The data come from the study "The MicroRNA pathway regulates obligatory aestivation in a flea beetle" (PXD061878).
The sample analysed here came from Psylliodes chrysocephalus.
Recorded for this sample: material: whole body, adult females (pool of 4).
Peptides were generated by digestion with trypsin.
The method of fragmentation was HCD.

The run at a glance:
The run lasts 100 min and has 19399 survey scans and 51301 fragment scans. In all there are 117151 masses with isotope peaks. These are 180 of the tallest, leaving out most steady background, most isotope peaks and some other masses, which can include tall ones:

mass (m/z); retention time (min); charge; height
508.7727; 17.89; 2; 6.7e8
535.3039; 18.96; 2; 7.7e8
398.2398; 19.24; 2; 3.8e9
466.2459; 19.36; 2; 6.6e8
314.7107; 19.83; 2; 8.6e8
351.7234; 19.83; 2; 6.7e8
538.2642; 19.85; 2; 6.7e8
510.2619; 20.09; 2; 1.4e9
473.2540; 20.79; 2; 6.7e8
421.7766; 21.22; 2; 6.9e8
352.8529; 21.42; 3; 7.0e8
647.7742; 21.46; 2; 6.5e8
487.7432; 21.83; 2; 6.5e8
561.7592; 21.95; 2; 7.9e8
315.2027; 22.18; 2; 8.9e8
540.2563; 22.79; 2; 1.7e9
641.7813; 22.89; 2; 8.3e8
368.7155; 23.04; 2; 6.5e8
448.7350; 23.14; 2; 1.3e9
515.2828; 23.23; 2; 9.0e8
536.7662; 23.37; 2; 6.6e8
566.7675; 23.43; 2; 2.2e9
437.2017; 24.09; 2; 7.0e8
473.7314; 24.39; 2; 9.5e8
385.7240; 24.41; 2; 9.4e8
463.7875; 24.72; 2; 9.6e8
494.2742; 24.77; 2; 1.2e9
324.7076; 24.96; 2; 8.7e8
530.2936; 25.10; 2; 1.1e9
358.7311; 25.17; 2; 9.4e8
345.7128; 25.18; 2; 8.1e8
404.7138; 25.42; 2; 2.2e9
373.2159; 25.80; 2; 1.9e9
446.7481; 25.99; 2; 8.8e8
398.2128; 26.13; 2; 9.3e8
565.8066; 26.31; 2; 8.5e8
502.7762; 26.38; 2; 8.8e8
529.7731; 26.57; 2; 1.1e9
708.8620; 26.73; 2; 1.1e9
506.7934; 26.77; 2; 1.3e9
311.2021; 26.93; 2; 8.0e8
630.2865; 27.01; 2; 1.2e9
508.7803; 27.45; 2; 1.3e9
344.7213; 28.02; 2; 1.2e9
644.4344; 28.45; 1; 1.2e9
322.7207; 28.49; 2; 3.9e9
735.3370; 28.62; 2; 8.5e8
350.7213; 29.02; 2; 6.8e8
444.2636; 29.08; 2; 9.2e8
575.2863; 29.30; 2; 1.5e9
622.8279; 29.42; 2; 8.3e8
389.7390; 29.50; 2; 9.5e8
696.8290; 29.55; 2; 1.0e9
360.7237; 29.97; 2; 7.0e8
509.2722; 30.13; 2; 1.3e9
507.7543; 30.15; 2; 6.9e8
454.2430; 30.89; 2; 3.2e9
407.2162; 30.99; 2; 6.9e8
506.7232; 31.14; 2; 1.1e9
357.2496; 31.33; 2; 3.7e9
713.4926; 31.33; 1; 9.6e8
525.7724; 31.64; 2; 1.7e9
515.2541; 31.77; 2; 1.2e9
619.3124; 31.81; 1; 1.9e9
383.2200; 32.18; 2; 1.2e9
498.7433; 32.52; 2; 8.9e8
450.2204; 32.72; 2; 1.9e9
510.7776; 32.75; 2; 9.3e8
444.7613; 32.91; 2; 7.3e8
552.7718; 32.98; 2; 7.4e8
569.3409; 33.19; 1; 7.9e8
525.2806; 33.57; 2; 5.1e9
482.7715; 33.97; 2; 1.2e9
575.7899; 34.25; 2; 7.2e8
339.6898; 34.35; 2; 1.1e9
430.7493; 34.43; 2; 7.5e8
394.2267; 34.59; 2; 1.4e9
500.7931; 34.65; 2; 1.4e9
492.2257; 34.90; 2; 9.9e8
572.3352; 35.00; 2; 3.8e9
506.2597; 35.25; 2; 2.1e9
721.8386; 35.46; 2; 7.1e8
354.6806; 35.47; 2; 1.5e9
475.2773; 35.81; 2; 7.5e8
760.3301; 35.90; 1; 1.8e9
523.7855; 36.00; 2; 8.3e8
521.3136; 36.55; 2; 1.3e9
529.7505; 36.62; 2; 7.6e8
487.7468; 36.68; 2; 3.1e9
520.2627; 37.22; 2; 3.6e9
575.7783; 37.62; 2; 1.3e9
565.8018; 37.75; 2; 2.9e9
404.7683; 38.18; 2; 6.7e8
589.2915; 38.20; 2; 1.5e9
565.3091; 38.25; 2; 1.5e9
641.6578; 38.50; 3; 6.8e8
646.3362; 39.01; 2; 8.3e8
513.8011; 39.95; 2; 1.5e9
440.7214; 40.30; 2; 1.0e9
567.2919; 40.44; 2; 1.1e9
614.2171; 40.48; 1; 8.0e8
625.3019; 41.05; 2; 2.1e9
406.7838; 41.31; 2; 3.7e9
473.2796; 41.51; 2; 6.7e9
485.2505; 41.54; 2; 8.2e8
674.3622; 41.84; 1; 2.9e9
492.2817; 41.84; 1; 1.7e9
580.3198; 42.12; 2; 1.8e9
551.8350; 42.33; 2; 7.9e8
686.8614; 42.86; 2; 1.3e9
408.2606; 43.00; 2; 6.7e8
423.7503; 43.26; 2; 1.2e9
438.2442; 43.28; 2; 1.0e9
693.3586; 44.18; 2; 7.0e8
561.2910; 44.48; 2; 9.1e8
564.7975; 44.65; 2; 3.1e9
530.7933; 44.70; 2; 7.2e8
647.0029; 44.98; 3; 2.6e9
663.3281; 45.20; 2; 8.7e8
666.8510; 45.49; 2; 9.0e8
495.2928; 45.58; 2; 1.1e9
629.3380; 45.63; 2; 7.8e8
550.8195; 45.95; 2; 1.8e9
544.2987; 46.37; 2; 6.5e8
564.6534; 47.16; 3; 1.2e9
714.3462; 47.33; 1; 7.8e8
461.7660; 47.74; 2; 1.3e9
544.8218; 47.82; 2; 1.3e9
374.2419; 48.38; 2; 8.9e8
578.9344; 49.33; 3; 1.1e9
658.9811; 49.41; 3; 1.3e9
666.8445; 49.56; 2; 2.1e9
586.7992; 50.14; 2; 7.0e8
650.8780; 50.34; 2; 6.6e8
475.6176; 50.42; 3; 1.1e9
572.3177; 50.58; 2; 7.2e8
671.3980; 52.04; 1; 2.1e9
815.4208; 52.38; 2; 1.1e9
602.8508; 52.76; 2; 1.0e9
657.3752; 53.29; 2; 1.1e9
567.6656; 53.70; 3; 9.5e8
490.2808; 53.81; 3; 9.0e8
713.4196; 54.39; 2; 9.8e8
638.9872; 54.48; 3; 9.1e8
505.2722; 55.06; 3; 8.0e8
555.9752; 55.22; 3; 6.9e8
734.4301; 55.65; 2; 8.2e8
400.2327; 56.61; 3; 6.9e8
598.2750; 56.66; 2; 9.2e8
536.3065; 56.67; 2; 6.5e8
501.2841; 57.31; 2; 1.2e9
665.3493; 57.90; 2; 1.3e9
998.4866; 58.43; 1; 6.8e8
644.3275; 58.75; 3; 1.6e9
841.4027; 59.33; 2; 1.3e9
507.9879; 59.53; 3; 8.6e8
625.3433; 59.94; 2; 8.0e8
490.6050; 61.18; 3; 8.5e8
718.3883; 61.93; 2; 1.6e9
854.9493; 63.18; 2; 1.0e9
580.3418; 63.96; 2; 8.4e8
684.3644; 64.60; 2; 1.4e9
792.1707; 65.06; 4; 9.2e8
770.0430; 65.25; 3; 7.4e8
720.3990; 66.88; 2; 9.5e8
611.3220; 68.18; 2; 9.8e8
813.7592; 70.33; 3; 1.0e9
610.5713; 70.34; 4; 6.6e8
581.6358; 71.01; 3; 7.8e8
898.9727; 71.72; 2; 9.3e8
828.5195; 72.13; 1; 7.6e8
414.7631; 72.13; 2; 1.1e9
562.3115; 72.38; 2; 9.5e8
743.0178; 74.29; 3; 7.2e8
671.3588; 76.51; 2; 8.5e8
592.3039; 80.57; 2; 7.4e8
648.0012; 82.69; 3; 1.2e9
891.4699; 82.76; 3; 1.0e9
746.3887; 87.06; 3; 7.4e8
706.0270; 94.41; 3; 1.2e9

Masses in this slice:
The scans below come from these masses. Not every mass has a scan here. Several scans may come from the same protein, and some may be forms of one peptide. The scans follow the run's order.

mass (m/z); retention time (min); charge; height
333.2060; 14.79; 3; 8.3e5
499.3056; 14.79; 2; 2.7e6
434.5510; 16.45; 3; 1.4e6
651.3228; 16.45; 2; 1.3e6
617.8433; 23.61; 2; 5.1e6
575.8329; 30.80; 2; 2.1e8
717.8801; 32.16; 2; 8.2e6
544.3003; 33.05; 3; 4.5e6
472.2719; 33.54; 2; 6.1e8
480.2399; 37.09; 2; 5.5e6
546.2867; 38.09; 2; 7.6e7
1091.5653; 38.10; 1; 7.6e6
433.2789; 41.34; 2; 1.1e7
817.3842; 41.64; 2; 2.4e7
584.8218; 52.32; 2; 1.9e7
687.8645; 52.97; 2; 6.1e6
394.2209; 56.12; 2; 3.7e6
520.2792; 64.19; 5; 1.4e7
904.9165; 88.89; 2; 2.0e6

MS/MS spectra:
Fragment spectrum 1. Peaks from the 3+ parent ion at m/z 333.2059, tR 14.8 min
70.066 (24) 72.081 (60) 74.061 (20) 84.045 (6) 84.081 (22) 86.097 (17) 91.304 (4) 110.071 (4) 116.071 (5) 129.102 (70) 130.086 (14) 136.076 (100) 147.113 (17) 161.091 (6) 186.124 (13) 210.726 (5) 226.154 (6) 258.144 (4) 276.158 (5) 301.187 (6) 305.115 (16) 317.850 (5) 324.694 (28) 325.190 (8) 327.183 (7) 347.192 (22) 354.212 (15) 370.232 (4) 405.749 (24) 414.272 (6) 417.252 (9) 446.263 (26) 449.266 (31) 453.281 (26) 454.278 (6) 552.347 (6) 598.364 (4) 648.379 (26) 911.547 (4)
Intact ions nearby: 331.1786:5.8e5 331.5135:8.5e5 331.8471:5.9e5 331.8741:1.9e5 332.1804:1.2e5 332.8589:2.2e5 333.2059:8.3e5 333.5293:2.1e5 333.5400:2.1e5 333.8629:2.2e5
Assigned peaks:
y1 +K: 147.113
y1^2: 74.061
y2 +E: 276.158
y3 +A: 347.192
y4 +V: 446.263
b2 +KP: 226.154
b3 +Q: 354.212
b4 +V: 453.281
b5 +V: 552.347
y1-H2O: 129.102
y1-NH3: 130.086
y2-H2O: 258.144
b8-H2O^2: 417.252
Imm-P: 70.066
Imm-V: 72.081
Imm-E-H2O: 84.045
Imm-K-NH3: 84.081
Sequences that fit:
1) KPQVVVAEK (prob. 99%)
Protein: Uncharacterized protein (PSYICH_LOCUS10826, A0A9P0CZT8)

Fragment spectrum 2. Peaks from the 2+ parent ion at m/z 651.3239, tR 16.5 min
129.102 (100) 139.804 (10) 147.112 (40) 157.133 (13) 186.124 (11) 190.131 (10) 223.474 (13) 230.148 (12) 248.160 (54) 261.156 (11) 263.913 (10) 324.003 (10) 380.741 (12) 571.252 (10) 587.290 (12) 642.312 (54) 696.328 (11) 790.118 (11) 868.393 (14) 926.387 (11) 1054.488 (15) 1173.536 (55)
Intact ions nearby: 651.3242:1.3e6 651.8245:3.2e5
Assigned peaks:
y1 +K: 147.112
y2 +T: 248.160
y7: 868.393
y10 +GTF: 1173.536
b2 +KG: 186.124
b6: 696.328
b8 +DD: 926.387
b9 +K: 1054.488
y1-H2O: 129.102
y2-H2O: 230.148
precursor-H2O^2: 642.312
Sequences that fit:
1) KGTFFDDDKTK (prob. 99%)
Protein: Uncharacterized protein (PSYICH_LOCUS10826, A0A9P0CZT8)

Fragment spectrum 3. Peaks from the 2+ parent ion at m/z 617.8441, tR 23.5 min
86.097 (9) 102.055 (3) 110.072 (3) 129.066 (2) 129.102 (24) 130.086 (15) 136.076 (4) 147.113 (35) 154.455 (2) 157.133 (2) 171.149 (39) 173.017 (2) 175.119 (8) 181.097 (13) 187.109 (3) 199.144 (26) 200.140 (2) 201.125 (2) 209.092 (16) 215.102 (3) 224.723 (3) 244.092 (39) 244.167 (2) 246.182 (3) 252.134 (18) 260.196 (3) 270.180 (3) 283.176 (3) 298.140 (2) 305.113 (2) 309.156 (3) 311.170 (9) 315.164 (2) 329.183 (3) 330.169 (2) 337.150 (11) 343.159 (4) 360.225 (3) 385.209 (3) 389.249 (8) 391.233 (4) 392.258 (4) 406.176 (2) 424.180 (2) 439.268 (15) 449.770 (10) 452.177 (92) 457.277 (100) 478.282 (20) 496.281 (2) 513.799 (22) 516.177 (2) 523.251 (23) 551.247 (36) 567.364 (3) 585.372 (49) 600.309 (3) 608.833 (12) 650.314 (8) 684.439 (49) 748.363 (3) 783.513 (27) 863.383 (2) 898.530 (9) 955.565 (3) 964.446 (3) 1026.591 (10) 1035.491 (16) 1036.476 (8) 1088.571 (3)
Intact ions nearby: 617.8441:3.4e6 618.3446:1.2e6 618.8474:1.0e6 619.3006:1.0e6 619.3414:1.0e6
Assigned peaks:
y1 +K: 147.113
y2 +V: 246.182
y4 +GG: 360.225
y5 +P: 457.277
y6 +K: 585.372
y7 +V: 684.439
y8 +V: 783.513
y8^2: 392.258
y9 +D: 898.530
y9^2: 449.770
y10 +G: 955.565
y10^2: 478.282
y11 +A: 1026.591
y11^2: 513.799
b2 +(-17.03)-QP: 209.092
b4 +AG: 337.150
b5 +D: 452.177
b6 +V: 551.247
b7 +V: 650.314
b12: 1088.571
y1-H2O: 129.102
y1-NH3: 130.086
a2: 181.097
a3: 252.134
a4: 309.156
a5: 424.180
a6: 523.251
precursor-H2O^2: 608.833
AG internal: 129.066
VV-CO internal: 171.149
DV-CO internal: 187.109
VV internal: 199.144
DV internal: 215.102
AGD internal: 244.092
KPG internal: 283.176
PGGV internal: 311.170
AGDV internal: 343.159
Sequences that fit:
1) (-17.03)-QPAGDVVKPGGVK (prob. 99%)
Protein: Uncharacterized protein (PSYICH_LOCUS5357, A0A9P0GCF9)

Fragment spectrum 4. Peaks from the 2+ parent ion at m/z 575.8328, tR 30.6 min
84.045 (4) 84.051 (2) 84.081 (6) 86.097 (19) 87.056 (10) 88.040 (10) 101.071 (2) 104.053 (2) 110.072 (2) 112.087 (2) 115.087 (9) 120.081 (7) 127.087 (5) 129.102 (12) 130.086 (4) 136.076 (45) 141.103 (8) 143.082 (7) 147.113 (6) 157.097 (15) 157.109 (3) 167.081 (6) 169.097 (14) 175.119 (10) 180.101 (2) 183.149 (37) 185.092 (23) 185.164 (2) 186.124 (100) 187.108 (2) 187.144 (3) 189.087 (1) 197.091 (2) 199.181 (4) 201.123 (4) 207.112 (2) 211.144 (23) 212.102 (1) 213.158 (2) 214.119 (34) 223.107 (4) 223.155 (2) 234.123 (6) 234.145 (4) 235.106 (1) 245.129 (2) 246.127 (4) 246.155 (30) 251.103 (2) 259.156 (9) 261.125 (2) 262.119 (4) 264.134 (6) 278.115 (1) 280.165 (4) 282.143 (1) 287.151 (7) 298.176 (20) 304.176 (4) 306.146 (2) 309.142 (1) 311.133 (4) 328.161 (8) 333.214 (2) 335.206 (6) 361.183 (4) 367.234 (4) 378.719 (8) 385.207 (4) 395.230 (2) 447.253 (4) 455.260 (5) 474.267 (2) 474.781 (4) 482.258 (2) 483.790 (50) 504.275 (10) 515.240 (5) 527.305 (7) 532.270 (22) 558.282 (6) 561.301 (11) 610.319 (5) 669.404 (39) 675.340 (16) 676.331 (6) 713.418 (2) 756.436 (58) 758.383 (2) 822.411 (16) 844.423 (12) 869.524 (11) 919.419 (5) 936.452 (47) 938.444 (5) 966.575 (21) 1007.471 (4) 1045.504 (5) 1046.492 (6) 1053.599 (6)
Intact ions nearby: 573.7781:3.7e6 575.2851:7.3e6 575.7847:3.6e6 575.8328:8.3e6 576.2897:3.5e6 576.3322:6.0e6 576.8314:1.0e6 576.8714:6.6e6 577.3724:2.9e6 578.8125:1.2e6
Assigned peaks:
y1 +R: 175.119
y6: 669.404
y6^2: 335.206
y7 +S: 756.436
y7^2: 378.719
y8 +I: 869.524
y9 +P: 966.575
y9^2: 483.790
y10 +S: 1053.599
y10^2: 527.305
b2 +PS: 185.092
b3 +P: 282.143
b4 +I: 395.230
b5 +S: 482.258
y1-H2O: 157.109
y9-H2O^2: 474.781
b2-H2O: 167.081
b3-H2O: 264.134
b6-H2O: 561.301
a2: 157.097
a4: 367.234
SPI-H2O internal: 280.165
SPI internal: 298.176
SPIS internal: 385.207
Imm-Q-NH3: 84.045
Imm-L/I: 86.097
Imm-Q: 101.071
Imm-R-NH3: 112.087
Sequences that fit:
1) PSPISPGQIVR (prob. 99%)
Protein: Uncharacterized protein (PSYICH_LOCUS6100, A0A9P0G9E7)

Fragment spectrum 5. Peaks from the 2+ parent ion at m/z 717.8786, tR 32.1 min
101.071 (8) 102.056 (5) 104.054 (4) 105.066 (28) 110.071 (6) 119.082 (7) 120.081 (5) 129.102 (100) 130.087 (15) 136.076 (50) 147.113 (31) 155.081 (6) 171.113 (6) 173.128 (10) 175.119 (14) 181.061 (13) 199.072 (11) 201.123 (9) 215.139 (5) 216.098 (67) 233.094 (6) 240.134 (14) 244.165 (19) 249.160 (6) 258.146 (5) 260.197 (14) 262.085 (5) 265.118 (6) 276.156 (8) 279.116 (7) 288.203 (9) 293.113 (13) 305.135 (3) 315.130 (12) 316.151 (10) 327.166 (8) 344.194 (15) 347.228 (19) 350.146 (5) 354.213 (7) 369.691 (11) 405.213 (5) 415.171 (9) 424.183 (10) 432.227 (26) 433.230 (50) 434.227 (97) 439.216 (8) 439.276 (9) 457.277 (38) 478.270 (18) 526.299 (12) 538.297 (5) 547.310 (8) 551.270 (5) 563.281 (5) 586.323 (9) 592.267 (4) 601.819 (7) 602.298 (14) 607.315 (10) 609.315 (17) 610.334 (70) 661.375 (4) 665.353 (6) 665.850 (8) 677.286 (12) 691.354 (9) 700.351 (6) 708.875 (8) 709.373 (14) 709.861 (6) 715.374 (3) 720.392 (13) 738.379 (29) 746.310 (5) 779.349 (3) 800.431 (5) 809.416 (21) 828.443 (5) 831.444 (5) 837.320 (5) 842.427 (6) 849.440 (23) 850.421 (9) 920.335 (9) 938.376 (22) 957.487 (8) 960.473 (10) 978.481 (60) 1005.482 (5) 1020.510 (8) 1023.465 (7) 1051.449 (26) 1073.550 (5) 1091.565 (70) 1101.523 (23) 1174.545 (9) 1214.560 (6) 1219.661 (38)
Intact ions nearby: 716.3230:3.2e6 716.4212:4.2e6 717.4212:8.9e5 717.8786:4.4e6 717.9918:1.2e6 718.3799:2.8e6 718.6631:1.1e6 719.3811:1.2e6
Assigned peaks:
y1 +K: 147.113
y2 +I: 260.197
y3 +S: 347.228
y4 +M: 478.270
y5 +E: 607.315
y6 +L: 720.392
y7 +E: 849.440
y8 +E: 978.481
y9 +L: 1091.565
y10 +K: 1219.661
y10^2: 610.334
b2 +SQ: 216.098
b3 +K: 344.194
b4 +L: 457.277
b5 +E: 586.323
b7 +EL: 828.443
b8 +E: 957.487
y1-H2O: 129.102
y1-NH3: 130.087
y8-H2O: 960.473
y9-H2O: 1073.550
y10-NH3^2: 601.819
y11-H2O^2: 665.353
y11-NH3^2: 665.850
b2-NH3: 199.072
b3-NH3: 327.166
precursor-H2O^2: 708.875
Imm-Q: 101.071
Imm-E: 102.056
Imm-M: 104.054
precursor-H2O^2+i: 709.373
Sequences that fit:
1) SQKLEELEMSIK (prob. 99%)
Protein: Uncharacterized protein (PSYICH_LOCUS10826, A0A9P0CZT8)

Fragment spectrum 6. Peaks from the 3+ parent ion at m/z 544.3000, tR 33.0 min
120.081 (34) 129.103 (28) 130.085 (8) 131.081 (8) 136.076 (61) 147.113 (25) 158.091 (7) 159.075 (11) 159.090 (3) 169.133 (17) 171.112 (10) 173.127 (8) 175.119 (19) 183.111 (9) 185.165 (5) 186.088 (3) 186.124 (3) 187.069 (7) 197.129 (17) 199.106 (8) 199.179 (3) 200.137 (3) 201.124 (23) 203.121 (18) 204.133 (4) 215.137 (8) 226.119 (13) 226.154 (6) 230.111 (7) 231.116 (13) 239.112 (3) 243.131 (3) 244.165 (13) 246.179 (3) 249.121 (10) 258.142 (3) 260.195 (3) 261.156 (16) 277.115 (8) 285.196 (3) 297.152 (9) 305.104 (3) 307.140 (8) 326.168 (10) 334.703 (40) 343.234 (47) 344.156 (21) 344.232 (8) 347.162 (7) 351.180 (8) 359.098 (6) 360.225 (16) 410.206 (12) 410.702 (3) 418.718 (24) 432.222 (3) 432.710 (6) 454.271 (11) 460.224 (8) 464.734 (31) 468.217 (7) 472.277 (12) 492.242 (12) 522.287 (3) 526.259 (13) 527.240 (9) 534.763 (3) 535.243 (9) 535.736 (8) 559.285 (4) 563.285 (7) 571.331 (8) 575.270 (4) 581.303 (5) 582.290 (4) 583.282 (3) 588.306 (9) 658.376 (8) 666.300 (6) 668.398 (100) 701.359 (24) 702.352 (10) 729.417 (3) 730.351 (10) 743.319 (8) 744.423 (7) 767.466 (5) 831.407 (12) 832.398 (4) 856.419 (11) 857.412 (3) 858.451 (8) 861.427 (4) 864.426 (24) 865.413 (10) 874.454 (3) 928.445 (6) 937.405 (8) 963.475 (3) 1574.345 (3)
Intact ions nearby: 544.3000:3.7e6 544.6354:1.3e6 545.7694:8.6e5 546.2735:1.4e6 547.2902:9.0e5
Assigned peaks:
y1 +K: 147.113
y2 +V: 246.179
y3 +P: 343.234
y4 +E: 472.277
y6 +PV: 668.398
y6^2: 334.703
y7 +V: 767.466
b2 +FE: 277.115
b6: 701.359
b6^2: 351.180
b7 +Y: 864.426
b7^2: 432.710
y1-H2O: 129.103
y1-NH3: 130.085
y4-H2O: 454.271
a2: 249.121
PVE internal: 326.168
PQAYV internal: 559.285
Imm-F: 120.081
Imm-Y: 136.076
Sequences that fit:
1) FEKPQAYVPVEPVK (prob. 99%)
Protein: Uncharacterized protein (PSYICH_LOCUS10826, A0A9P0CZT8)

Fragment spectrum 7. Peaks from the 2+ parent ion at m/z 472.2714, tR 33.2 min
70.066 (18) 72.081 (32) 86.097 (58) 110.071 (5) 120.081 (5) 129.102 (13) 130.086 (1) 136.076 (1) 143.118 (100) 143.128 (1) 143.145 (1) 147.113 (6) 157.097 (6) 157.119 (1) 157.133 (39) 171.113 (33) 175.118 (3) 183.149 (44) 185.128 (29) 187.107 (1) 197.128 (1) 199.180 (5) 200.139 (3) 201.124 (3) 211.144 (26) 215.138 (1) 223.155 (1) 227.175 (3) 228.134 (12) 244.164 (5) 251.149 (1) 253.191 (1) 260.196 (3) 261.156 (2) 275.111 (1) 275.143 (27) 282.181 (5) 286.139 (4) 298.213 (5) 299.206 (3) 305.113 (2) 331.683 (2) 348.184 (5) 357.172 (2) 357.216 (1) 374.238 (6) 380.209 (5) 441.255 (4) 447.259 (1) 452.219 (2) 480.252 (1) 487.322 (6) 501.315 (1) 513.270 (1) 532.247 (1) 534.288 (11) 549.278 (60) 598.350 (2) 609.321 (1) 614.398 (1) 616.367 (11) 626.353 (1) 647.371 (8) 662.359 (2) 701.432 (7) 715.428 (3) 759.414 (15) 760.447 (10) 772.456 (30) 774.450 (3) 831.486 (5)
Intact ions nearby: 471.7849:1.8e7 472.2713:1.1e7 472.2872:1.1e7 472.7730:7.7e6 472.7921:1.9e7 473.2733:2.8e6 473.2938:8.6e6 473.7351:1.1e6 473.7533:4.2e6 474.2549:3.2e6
Assigned peaks:
y1 +R: 175.118
y4 +GGY: 452.219
y5 +P: 549.278
y5^2: 275.143
y6 +L: 662.359
y6^2: 331.683
y7 +P: 759.414
y7^2: 380.209
b2 +AL: 185.128
b3 +P: 282.181
y5-NH3: 532.247
a2: 157.133
Imm-P: 70.066
Imm-L/I: 86.097
Imm-Y: 136.076
Sequences that fit:
1) ALPLPGGYR (prob. 70%)
2) anything else (prob. 30%)
Protein: Uncharacterized protein (PSYICH_LOCUS6100, A0A9P0G9E7), if the peptide is right
Another precursor seems to contribute: AVGVELNLK (2+), giving y1 147.113, b2 171.113, b3 228.134, y2 260.196, y3 374.238, y4 487.322, y5 616.367, y6 715.428, y7 772.456

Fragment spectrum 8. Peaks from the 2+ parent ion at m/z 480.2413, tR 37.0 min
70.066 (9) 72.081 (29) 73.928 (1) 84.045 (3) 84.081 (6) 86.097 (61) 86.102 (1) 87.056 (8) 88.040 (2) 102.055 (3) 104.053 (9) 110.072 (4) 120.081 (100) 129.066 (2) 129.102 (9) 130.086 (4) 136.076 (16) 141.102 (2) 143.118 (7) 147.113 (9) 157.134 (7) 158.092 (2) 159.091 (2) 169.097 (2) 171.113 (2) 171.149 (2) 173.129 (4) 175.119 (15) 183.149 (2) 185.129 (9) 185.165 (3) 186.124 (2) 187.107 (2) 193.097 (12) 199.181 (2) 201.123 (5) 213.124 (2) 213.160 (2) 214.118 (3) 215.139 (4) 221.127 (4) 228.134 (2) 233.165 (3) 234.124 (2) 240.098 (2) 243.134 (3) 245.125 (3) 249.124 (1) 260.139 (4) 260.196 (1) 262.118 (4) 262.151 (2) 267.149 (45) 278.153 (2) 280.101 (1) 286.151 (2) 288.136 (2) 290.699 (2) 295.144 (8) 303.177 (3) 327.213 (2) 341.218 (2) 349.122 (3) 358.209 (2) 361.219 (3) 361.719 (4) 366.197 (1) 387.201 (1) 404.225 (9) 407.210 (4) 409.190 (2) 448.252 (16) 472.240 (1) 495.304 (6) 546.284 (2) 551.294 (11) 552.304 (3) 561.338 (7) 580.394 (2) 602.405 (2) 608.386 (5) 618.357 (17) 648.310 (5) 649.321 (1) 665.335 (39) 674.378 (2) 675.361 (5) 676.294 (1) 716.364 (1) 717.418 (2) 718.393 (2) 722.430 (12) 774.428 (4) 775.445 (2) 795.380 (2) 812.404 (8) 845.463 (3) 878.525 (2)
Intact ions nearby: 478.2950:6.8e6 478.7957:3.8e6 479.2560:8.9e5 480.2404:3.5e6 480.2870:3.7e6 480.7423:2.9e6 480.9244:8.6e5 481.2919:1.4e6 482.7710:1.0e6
Assigned peaks:
y1 +R: 175.119
y2 +Q: 303.177
y3 +T: 404.225
y4 +F: 551.294
y5 +N: 665.335
y6 +F: 812.404
b2 +FF: 295.144
b3 +N: 409.190
y1-NH3: 158.092
y2-NH3: 286.151
y3-NH3: 387.201
y5-NH3: 648.310
y6-NH3: 795.380
a2: 267.149
Imm-Q-NH3: 84.045
Imm-N: 87.056
Imm-F: 120.081
Sequences that fit:
1) FFNFTQR (prob. 99%)
Protein: Phosphatidylinositol 4-kinase type 2 (PSYICH_LOCUS6068, A0A9P0G9R6)

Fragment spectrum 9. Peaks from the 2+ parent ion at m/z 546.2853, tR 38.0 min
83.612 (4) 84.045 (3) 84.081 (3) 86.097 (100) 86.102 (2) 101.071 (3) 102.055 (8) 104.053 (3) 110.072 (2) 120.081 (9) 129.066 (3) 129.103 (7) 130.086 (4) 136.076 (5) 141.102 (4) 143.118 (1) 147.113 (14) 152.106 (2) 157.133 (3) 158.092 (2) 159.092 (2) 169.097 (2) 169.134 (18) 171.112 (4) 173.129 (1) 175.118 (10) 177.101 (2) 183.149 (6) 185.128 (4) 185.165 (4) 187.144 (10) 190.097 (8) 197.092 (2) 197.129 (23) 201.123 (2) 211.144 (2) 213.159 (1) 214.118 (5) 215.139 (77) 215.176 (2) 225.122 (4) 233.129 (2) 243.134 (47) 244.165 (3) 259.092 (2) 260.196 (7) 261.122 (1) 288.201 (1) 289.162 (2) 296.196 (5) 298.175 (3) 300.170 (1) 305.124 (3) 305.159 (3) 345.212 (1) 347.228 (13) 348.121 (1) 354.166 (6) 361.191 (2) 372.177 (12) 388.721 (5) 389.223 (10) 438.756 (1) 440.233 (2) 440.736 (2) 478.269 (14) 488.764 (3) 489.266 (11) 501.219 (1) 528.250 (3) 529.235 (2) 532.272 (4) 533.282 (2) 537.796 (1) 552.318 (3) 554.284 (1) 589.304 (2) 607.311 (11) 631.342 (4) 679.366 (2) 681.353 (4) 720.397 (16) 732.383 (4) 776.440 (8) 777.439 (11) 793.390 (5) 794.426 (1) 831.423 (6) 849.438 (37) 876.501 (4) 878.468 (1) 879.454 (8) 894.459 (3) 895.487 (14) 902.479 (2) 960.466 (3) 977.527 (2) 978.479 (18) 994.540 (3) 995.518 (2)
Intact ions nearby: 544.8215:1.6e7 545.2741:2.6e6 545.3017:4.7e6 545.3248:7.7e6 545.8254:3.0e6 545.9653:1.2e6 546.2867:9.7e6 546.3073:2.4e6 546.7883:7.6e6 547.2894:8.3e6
Relative to scan 5, this peptide measures about 343.19 Da lighter. The peaks in common include that scan's y1, y2, y3, y4, y5, y6, y7 and y8. Shifted by that mass: that scan's b5 to 243.134 (b2 here).
Assigned peaks:
y1 +K: 147.113
y2 +I: 260.196
y3 +S: 347.228
y4 +M: 478.269
y5 +E: 607.311
y6 +L: 720.397
y7 +E: 849.438
y8 +E: 978.479
b2 +LE: 243.134
b3 +E: 372.177
y1-H2O: 129.103
y1-NH3: 130.086
y5-H2O: 589.304
y7-H2O: 831.423
y8-H2O: 960.466
b2-H2O: 225.122
b3-H2O: 354.166
a2: 215.139
SI-CO internal: 173.129
SI internal: 201.123
EE internal: 259.092
EMS internal: 348.121
EELE internal: 501.219
Imm-E-H2O: 84.045
Imm-K-NH3: 84.081
Imm-L/I: 86.097
Imm-E: 102.055
Imm-M: 104.053
Sequences that fit:
1) LEELEMSIK (prob. 99%)
Protein: Uncharacterized protein (PSYICH_LOCUS10826, A0A9P0CZT8)

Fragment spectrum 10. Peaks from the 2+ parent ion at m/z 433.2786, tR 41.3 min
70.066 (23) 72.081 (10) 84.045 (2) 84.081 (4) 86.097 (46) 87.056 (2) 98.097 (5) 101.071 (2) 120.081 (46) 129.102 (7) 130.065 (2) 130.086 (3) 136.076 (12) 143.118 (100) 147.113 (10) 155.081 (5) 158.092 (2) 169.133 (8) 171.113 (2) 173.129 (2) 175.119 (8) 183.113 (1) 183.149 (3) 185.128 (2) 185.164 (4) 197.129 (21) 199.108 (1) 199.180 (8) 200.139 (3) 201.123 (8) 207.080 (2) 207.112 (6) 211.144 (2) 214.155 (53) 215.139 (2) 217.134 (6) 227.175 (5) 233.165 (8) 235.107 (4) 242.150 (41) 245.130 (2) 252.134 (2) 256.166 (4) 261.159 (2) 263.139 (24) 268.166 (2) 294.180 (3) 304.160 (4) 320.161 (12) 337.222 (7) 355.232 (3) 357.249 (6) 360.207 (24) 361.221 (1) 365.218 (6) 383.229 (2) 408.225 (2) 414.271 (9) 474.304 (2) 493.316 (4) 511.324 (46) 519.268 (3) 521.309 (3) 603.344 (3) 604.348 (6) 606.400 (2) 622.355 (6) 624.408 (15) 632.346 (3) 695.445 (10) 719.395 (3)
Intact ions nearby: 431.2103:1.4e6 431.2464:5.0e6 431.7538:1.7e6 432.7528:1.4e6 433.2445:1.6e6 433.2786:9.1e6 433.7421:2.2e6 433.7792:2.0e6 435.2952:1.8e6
Assigned peaks:
y1 +K: 147.113
y3 +PL: 357.249
y4 +G: 414.271
y5 +P: 511.324
y5^2: 256.166
y6 +L: 624.408
y7 +A: 695.445
b1 +(+57.02)-L: 171.113
b2 +A: 242.150
b3 +L: 355.232
y1-H2O: 129.102
y1-NH3: 130.086
b3-H2O: 337.222
a1: 143.118
a2: 214.155
PG internal: 155.081
LP-CO internal: 183.149
AL internal: 185.128
LP internal: 211.144
PGP internal: 252.134
LPG internal: 268.166
LPGP internal: 365.218
Imm-P: 70.066
Imm-K-NH3: 84.081
Imm-L/I: 86.097
Sequences that fit:
1) (+57.02)-LALPGPLK (prob. 85%)
2) anything else (prob. 15%)
Protein: Cytochrome b-c1 complex subunit 10 (PSYICH_LOCUS11911, A0A9P0D687)

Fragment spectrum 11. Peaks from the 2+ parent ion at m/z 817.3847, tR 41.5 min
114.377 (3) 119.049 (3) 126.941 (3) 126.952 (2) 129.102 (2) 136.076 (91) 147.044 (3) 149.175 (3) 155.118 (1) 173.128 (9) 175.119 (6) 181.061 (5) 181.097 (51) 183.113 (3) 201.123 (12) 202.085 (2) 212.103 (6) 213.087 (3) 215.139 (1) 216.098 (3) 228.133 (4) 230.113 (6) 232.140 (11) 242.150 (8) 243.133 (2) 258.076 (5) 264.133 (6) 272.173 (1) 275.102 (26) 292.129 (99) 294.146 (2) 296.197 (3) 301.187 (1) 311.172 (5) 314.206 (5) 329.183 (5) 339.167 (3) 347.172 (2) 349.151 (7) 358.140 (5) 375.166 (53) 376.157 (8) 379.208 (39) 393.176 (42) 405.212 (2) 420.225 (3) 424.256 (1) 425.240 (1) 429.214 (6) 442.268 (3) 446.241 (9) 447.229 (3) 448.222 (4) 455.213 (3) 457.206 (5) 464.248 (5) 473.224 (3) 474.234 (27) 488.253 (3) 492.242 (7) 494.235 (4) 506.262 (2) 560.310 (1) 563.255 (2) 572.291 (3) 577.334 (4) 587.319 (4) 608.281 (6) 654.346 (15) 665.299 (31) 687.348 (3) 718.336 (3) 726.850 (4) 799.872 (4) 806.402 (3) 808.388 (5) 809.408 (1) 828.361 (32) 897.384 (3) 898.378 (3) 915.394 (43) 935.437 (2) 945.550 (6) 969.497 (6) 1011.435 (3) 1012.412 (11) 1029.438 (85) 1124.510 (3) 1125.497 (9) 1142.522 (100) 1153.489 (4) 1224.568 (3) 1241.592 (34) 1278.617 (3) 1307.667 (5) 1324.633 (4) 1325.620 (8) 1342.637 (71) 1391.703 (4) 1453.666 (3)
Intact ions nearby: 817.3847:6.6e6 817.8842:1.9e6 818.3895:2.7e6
Assigned peaks:
y1 +R: 175.119
y2 +G: 232.140
y3 +F: 379.208
y4 +D: 494.235
y5 +N: 608.281
y6 +G: 665.299
y7 +Y: 828.361
y8 +S: 915.394
y9 +N: 1029.438
y10 +L: 1142.522
y11 +V: 1241.592
y12 +T: 1342.637
b2 +YQ: 292.129
b3 +T: 393.176
b4 +V: 492.242
b7 +LNS: 806.402
y8-H2O: 897.384
y9-H2O: 1011.435
y9-NH3: 1012.412
y10-H2O: 1124.510
y10-NH3: 1125.497
y10-NH3^2: 563.255
y11-NH3: 1224.568
y12-H2O: 1324.633
y12-NH3: 1325.620
y13-NH3: 1453.666
y13-H2O^2: 726.850
b2-NH3: 275.102
b3-H2O: 375.166
b4-H2O: 474.234
b5-H2O: 587.319
a2: 264.133
a4: 464.248
TV-CO internal: 173.128
TV-H2O internal: 183.113
TV internal: 201.123
QT-H2O internal: 212.103
LN internal: 228.133
QT internal: 230.113
TVL-H2O internal: 296.197
QTV-H2O internal: 311.172
TVL internal: 314.206
QTV internal: 329.183
QTVL internal: 442.268
Imm-Y: 136.076
Sequences that fit:
1) YQTVLNSYGNDFGR (prob. 99%)
Protein: Uncharacterized protein (PSYICH_LOCUS10826, A0A9P0CZT8)

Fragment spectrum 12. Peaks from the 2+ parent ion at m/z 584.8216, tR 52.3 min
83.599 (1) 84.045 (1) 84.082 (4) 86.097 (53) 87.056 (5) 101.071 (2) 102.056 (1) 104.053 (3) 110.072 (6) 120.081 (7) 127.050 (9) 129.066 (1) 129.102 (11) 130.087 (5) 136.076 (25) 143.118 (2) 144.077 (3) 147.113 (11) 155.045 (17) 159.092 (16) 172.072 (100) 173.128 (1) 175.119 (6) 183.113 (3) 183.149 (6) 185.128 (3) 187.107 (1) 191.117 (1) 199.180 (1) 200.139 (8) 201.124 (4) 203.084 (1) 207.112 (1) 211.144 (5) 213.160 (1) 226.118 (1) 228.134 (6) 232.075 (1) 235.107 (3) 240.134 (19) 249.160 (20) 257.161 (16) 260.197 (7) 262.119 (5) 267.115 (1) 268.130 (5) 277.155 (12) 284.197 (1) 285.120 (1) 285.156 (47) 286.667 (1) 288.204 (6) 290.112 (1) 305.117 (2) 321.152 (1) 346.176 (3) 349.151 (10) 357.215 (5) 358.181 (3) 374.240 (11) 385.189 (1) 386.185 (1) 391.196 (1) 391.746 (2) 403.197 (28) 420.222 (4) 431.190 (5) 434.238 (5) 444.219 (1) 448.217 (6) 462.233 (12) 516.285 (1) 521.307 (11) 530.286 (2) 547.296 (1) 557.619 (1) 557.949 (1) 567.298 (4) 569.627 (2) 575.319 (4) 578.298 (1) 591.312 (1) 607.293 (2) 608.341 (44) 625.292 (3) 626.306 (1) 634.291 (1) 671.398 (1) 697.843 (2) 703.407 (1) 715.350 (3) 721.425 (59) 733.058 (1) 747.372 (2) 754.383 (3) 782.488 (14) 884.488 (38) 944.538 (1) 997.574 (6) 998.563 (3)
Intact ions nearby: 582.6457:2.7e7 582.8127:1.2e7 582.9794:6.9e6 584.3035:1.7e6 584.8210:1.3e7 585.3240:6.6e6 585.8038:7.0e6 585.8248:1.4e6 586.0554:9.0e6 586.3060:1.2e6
Assigned peaks:
y1 +K: 147.113
y2 +I: 260.197
y3 +N: 374.240
y4 +F: 521.307
y5 +S: 608.341
y6 +I: 721.425
y7 +Y: 884.488
y8 +L: 997.574
b2 +GN: 172.072
b3 +L: 285.156
b4 +Y: 448.217
y1-H2O: 129.102
y1-NH3: 130.087
y3-NH3: 357.215
y5-NH3: 591.312
y6-H2O: 703.407
y7-NH3^2: 434.238
b2-NH3: 155.045
b3-NH3: 268.130
b4-NH3: 431.190
a2: 144.077
a3: 257.161
a4: 420.222
IS-CO internal: 173.128
IS-H2O internal: 183.113
NL-CO internal: 200.139
IS internal: 201.124
SF-CO internal: 207.112
NL internal: 228.134
SF internal: 235.107
LY-CO internal: 249.160
FN internal: 262.119
LY internal: 277.155
SFN internal: 349.151
NLY internal: 391.196
ISFN internal: 462.233
Imm-K-NH3: 84.082
Imm-L/I: 86.097
Imm-N: 87.056
Imm-F: 120.081
Imm-Y: 136.076
Sequences that fit:
1) GNLYISFNIK (prob. 99%)
Protein: Uncharacterized protein (PSYICH_LOCUS5357, A0A9P0GCF9)

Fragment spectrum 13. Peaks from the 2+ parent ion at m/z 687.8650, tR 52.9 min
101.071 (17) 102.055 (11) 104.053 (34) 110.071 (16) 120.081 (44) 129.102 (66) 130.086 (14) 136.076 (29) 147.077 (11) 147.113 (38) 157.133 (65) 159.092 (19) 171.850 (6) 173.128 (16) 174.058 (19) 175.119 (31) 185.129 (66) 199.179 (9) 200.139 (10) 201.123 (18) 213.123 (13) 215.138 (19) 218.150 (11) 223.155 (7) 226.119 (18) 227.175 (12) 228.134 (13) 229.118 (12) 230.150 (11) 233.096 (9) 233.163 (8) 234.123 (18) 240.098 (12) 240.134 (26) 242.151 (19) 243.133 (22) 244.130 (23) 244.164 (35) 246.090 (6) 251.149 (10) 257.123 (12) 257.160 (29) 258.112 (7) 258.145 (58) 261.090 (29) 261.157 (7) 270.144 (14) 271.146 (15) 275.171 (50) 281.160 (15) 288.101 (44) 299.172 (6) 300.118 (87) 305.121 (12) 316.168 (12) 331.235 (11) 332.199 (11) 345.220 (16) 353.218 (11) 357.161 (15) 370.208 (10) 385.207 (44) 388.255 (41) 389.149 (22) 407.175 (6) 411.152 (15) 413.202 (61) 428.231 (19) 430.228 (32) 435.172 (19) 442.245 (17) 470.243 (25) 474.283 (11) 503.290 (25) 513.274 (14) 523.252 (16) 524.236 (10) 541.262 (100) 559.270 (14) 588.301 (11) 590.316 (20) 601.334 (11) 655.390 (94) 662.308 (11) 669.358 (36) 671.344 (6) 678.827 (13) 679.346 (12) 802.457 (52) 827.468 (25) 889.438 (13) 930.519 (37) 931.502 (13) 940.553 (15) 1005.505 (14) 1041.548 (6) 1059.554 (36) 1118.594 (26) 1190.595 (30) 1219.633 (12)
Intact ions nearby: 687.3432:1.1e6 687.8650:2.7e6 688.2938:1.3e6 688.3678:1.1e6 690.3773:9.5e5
Assigned peaks:
y1 +R: 175.119
y3 +GL: 345.220
y6 +PNV: 655.390
y7 +F: 802.457
y8 +Q: 930.519
y9 +E: 1059.554
y10 +M: 1190.595
b2 +AI: 185.129
b3 +M: 316.168
y9-H2O: 1041.548
a2: 157.133
precursor-NH3^2: 679.346
MEQ internal: 389.149
Imm-Q: 101.071
Imm-E: 102.055
Imm-M: 104.053
Imm-F: 120.081
Sequences that fit:
1) AIMEQFPNVGLR (prob. 99%)
Protein: Phosphatidylinositol 4-kinase type 2 (PSYICH_LOCUS6068, A0A9P0G9R6)

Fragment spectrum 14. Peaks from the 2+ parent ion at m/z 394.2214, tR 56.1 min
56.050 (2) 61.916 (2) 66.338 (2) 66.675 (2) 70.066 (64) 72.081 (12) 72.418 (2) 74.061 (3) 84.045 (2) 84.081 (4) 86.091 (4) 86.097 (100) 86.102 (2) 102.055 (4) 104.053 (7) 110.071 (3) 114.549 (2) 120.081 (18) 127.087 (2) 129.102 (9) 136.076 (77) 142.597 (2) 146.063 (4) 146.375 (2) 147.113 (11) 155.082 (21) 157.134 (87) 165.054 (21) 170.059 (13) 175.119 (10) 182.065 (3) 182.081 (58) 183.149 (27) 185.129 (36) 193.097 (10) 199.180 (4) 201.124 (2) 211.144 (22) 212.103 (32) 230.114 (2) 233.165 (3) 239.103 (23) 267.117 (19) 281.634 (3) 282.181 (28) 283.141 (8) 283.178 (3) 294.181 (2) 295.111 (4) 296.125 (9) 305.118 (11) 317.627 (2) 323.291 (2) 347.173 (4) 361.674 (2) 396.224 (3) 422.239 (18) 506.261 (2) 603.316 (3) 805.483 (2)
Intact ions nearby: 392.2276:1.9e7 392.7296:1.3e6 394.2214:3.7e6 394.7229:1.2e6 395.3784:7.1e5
Assigned peaks:
y1 +Y: 182.081
y2 +G: 239.103
y3 +G: 296.125
y5 +LP: 506.261
y6 +P: 603.316
b2 +AL: 185.129
b3 +P: 282.181
a2: 157.134
PG-CO internal: 127.087
PG internal: 155.082
LP-CO internal: 183.149
LP internal: 211.144
PGG internal: 212.103
PLPGG internal: 422.239
Imm-P: 70.066
Imm-L/I: 86.097
Imm-Y: 136.076
Sequences that fit:
1) ALPLPGGY (prob. 95%)
Protein: Uncharacterized protein (PSYICH_LOCUS6100, A0A9P0G9E7)

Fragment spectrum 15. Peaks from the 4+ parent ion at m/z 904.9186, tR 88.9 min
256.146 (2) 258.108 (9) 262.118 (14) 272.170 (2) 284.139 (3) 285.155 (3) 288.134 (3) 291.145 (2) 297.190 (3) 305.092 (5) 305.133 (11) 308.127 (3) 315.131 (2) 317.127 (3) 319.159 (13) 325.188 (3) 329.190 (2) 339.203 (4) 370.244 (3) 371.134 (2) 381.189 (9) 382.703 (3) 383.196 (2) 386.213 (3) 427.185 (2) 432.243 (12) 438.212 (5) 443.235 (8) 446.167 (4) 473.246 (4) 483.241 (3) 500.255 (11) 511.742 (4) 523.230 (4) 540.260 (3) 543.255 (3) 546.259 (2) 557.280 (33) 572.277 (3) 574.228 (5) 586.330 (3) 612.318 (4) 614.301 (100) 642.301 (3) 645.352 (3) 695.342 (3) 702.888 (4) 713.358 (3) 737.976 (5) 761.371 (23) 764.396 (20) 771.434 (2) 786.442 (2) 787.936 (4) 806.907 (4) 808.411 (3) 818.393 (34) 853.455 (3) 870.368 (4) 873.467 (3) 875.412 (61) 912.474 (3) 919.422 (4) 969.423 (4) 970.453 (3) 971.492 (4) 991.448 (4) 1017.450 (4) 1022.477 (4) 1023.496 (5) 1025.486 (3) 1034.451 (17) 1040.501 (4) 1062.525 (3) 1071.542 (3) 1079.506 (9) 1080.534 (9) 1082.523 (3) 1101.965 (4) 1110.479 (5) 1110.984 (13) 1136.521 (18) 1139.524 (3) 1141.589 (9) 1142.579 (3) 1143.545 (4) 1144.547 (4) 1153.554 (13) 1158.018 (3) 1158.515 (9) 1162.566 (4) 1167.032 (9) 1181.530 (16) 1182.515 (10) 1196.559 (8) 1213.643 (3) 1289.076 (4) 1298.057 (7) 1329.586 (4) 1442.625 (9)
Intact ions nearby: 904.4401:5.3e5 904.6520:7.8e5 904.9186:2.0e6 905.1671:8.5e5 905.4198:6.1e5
Assigned peaks:
y2 +PR: 272.170
y3 +G: 329.190
y4 +G: 386.213
y5 +G: 443.235
y6 +G: 500.255
y7 +G: 557.280
y8 +G: 614.301
y9 +F: 761.371
y9^2: 381.189
y10 +G: 818.393
y11 +G: 875.412
y11^2: 438.212
y12 +F: 1022.477
y12^2: 511.742
y13 +G: 1079.506
y13^2: 540.260
y14 +G: 1136.521
y15^2 +F: 642.301
b3 +GMQ: 317.127
b4 +E: 446.167
b6 +GA: 574.228
b23^2: 1110.479
b24^2 +L: 1167.032
b23-NH3^2: 1101.965
b24-H2O^2: 1158.018
b24-NH3^2: 1158.515
b27-NH3^2: 1289.076
QE internal: 258.108
GFG internal: 262.118
GGGL internal: 285.155
QEG internal: 315.131
b23^2+i: 1110.984
Sequences that fit:
1) GMQEGASDGFGGEDLLSHLFGGGLFGGFGGFGGGGGGPR at M+1 (prob. 90%)
Protein: Uncharacterized protein (PSYICH_LOCUS5357, A0A9P0GCF9)

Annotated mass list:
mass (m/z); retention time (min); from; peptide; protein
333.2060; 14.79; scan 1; KPQVVVAEK; Uncharacterized protein (A0A9P0CZT8)
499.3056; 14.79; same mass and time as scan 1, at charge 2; KPQVVVAEK; Uncharacterized protein (A0A9P0CZT8)
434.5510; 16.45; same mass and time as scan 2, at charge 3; KGTFFDDDKTK; Uncharacterized protein (A0A9P0CZT8)
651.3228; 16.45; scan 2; KGTFFDDDKTK; Uncharacterized protein (A0A9P0CZT8)
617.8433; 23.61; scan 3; (-17.03)-QPAGDVVKPGGVK; Uncharacterized protein (A0A9P0GCF9)
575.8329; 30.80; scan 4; PSPISPGQIVR; Uncharacterized protein (A0A9P0G9E7)
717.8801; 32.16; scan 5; SQKLEELEMSIK; Uncharacterized protein (A0A9P0CZT8)
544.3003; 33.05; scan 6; FEKPQAYVPVEPVK; Uncharacterized protein (A0A9P0CZT8)
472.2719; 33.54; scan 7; ALPLPGGYR (uncertain); Uncharacterized protein (A0A9P0G9E7), if the peptide is right
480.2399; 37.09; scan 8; FFNFTQR; Phosphatidylinositol 4-kinase type 2 (A0A9P0G9R6)
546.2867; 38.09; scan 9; LEELEMSIK; Uncharacterized protein (A0A9P0CZT8)
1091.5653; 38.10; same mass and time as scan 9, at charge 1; LEELEMSIK; Uncharacterized protein (A0A9P0CZT8)
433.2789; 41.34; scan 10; (+57.02)-LALPGPLK; Cytochrome b-c1 complex subunit 10 (A0A9P0D687)
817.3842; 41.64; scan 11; YQTVLNSYGNDFGR; Uncharacterized protein (A0A9P0CZT8)
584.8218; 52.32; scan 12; GNLYISFNIK; Uncharacterized protein (A0A9P0GCF9)
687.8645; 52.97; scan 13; AIMEQFPNVGLR; Phosphatidylinositol 4-kinase type 2 (A0A9P0G9R6)
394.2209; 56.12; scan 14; ALPLPGGY; Uncharacterized protein (A0A9P0G9E7)
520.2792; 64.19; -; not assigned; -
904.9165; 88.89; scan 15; GMQEGASDGFGGEDLLSHLFGGGLFGGFGGFGGGGGGPR at M+1; Uncharacterized protein (A0A9P0GCF9)

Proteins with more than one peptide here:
- Scans 1, 2, 5, 6, 9 and 11: 6 peptides of Uncharacterized protein (PSYICH_LOCUS10826, A0A9P0CZT8). These scans cover residues 473-481, 550-563, 565-587 and 602-615 of its 617 residues.
- Scans 3, 12 and 15: 3 peptides of Uncharacterized protein (PSYICH_LOCUS5357, A0A9P0GCF9). These scans cover residues 70-108, 298-310 and 327-336 of its 409 residues.
- Scans 4 and 14: 2 peptides of Uncharacterized protein (PSYICH_LOCUS6100, A0A9P0G9E7). These scans cover residues 20-30 and 131-138 of its 141 residues. Scan 7 may belong here too.
- Scans 8 and 13: 2 peptides of Phosphatidylinositol 4-kinase type 2 (PSYICH_LOCUS6068, A0A9P0G9R6). These scans cover residues 200-211 and 435-441 of its 452 residues.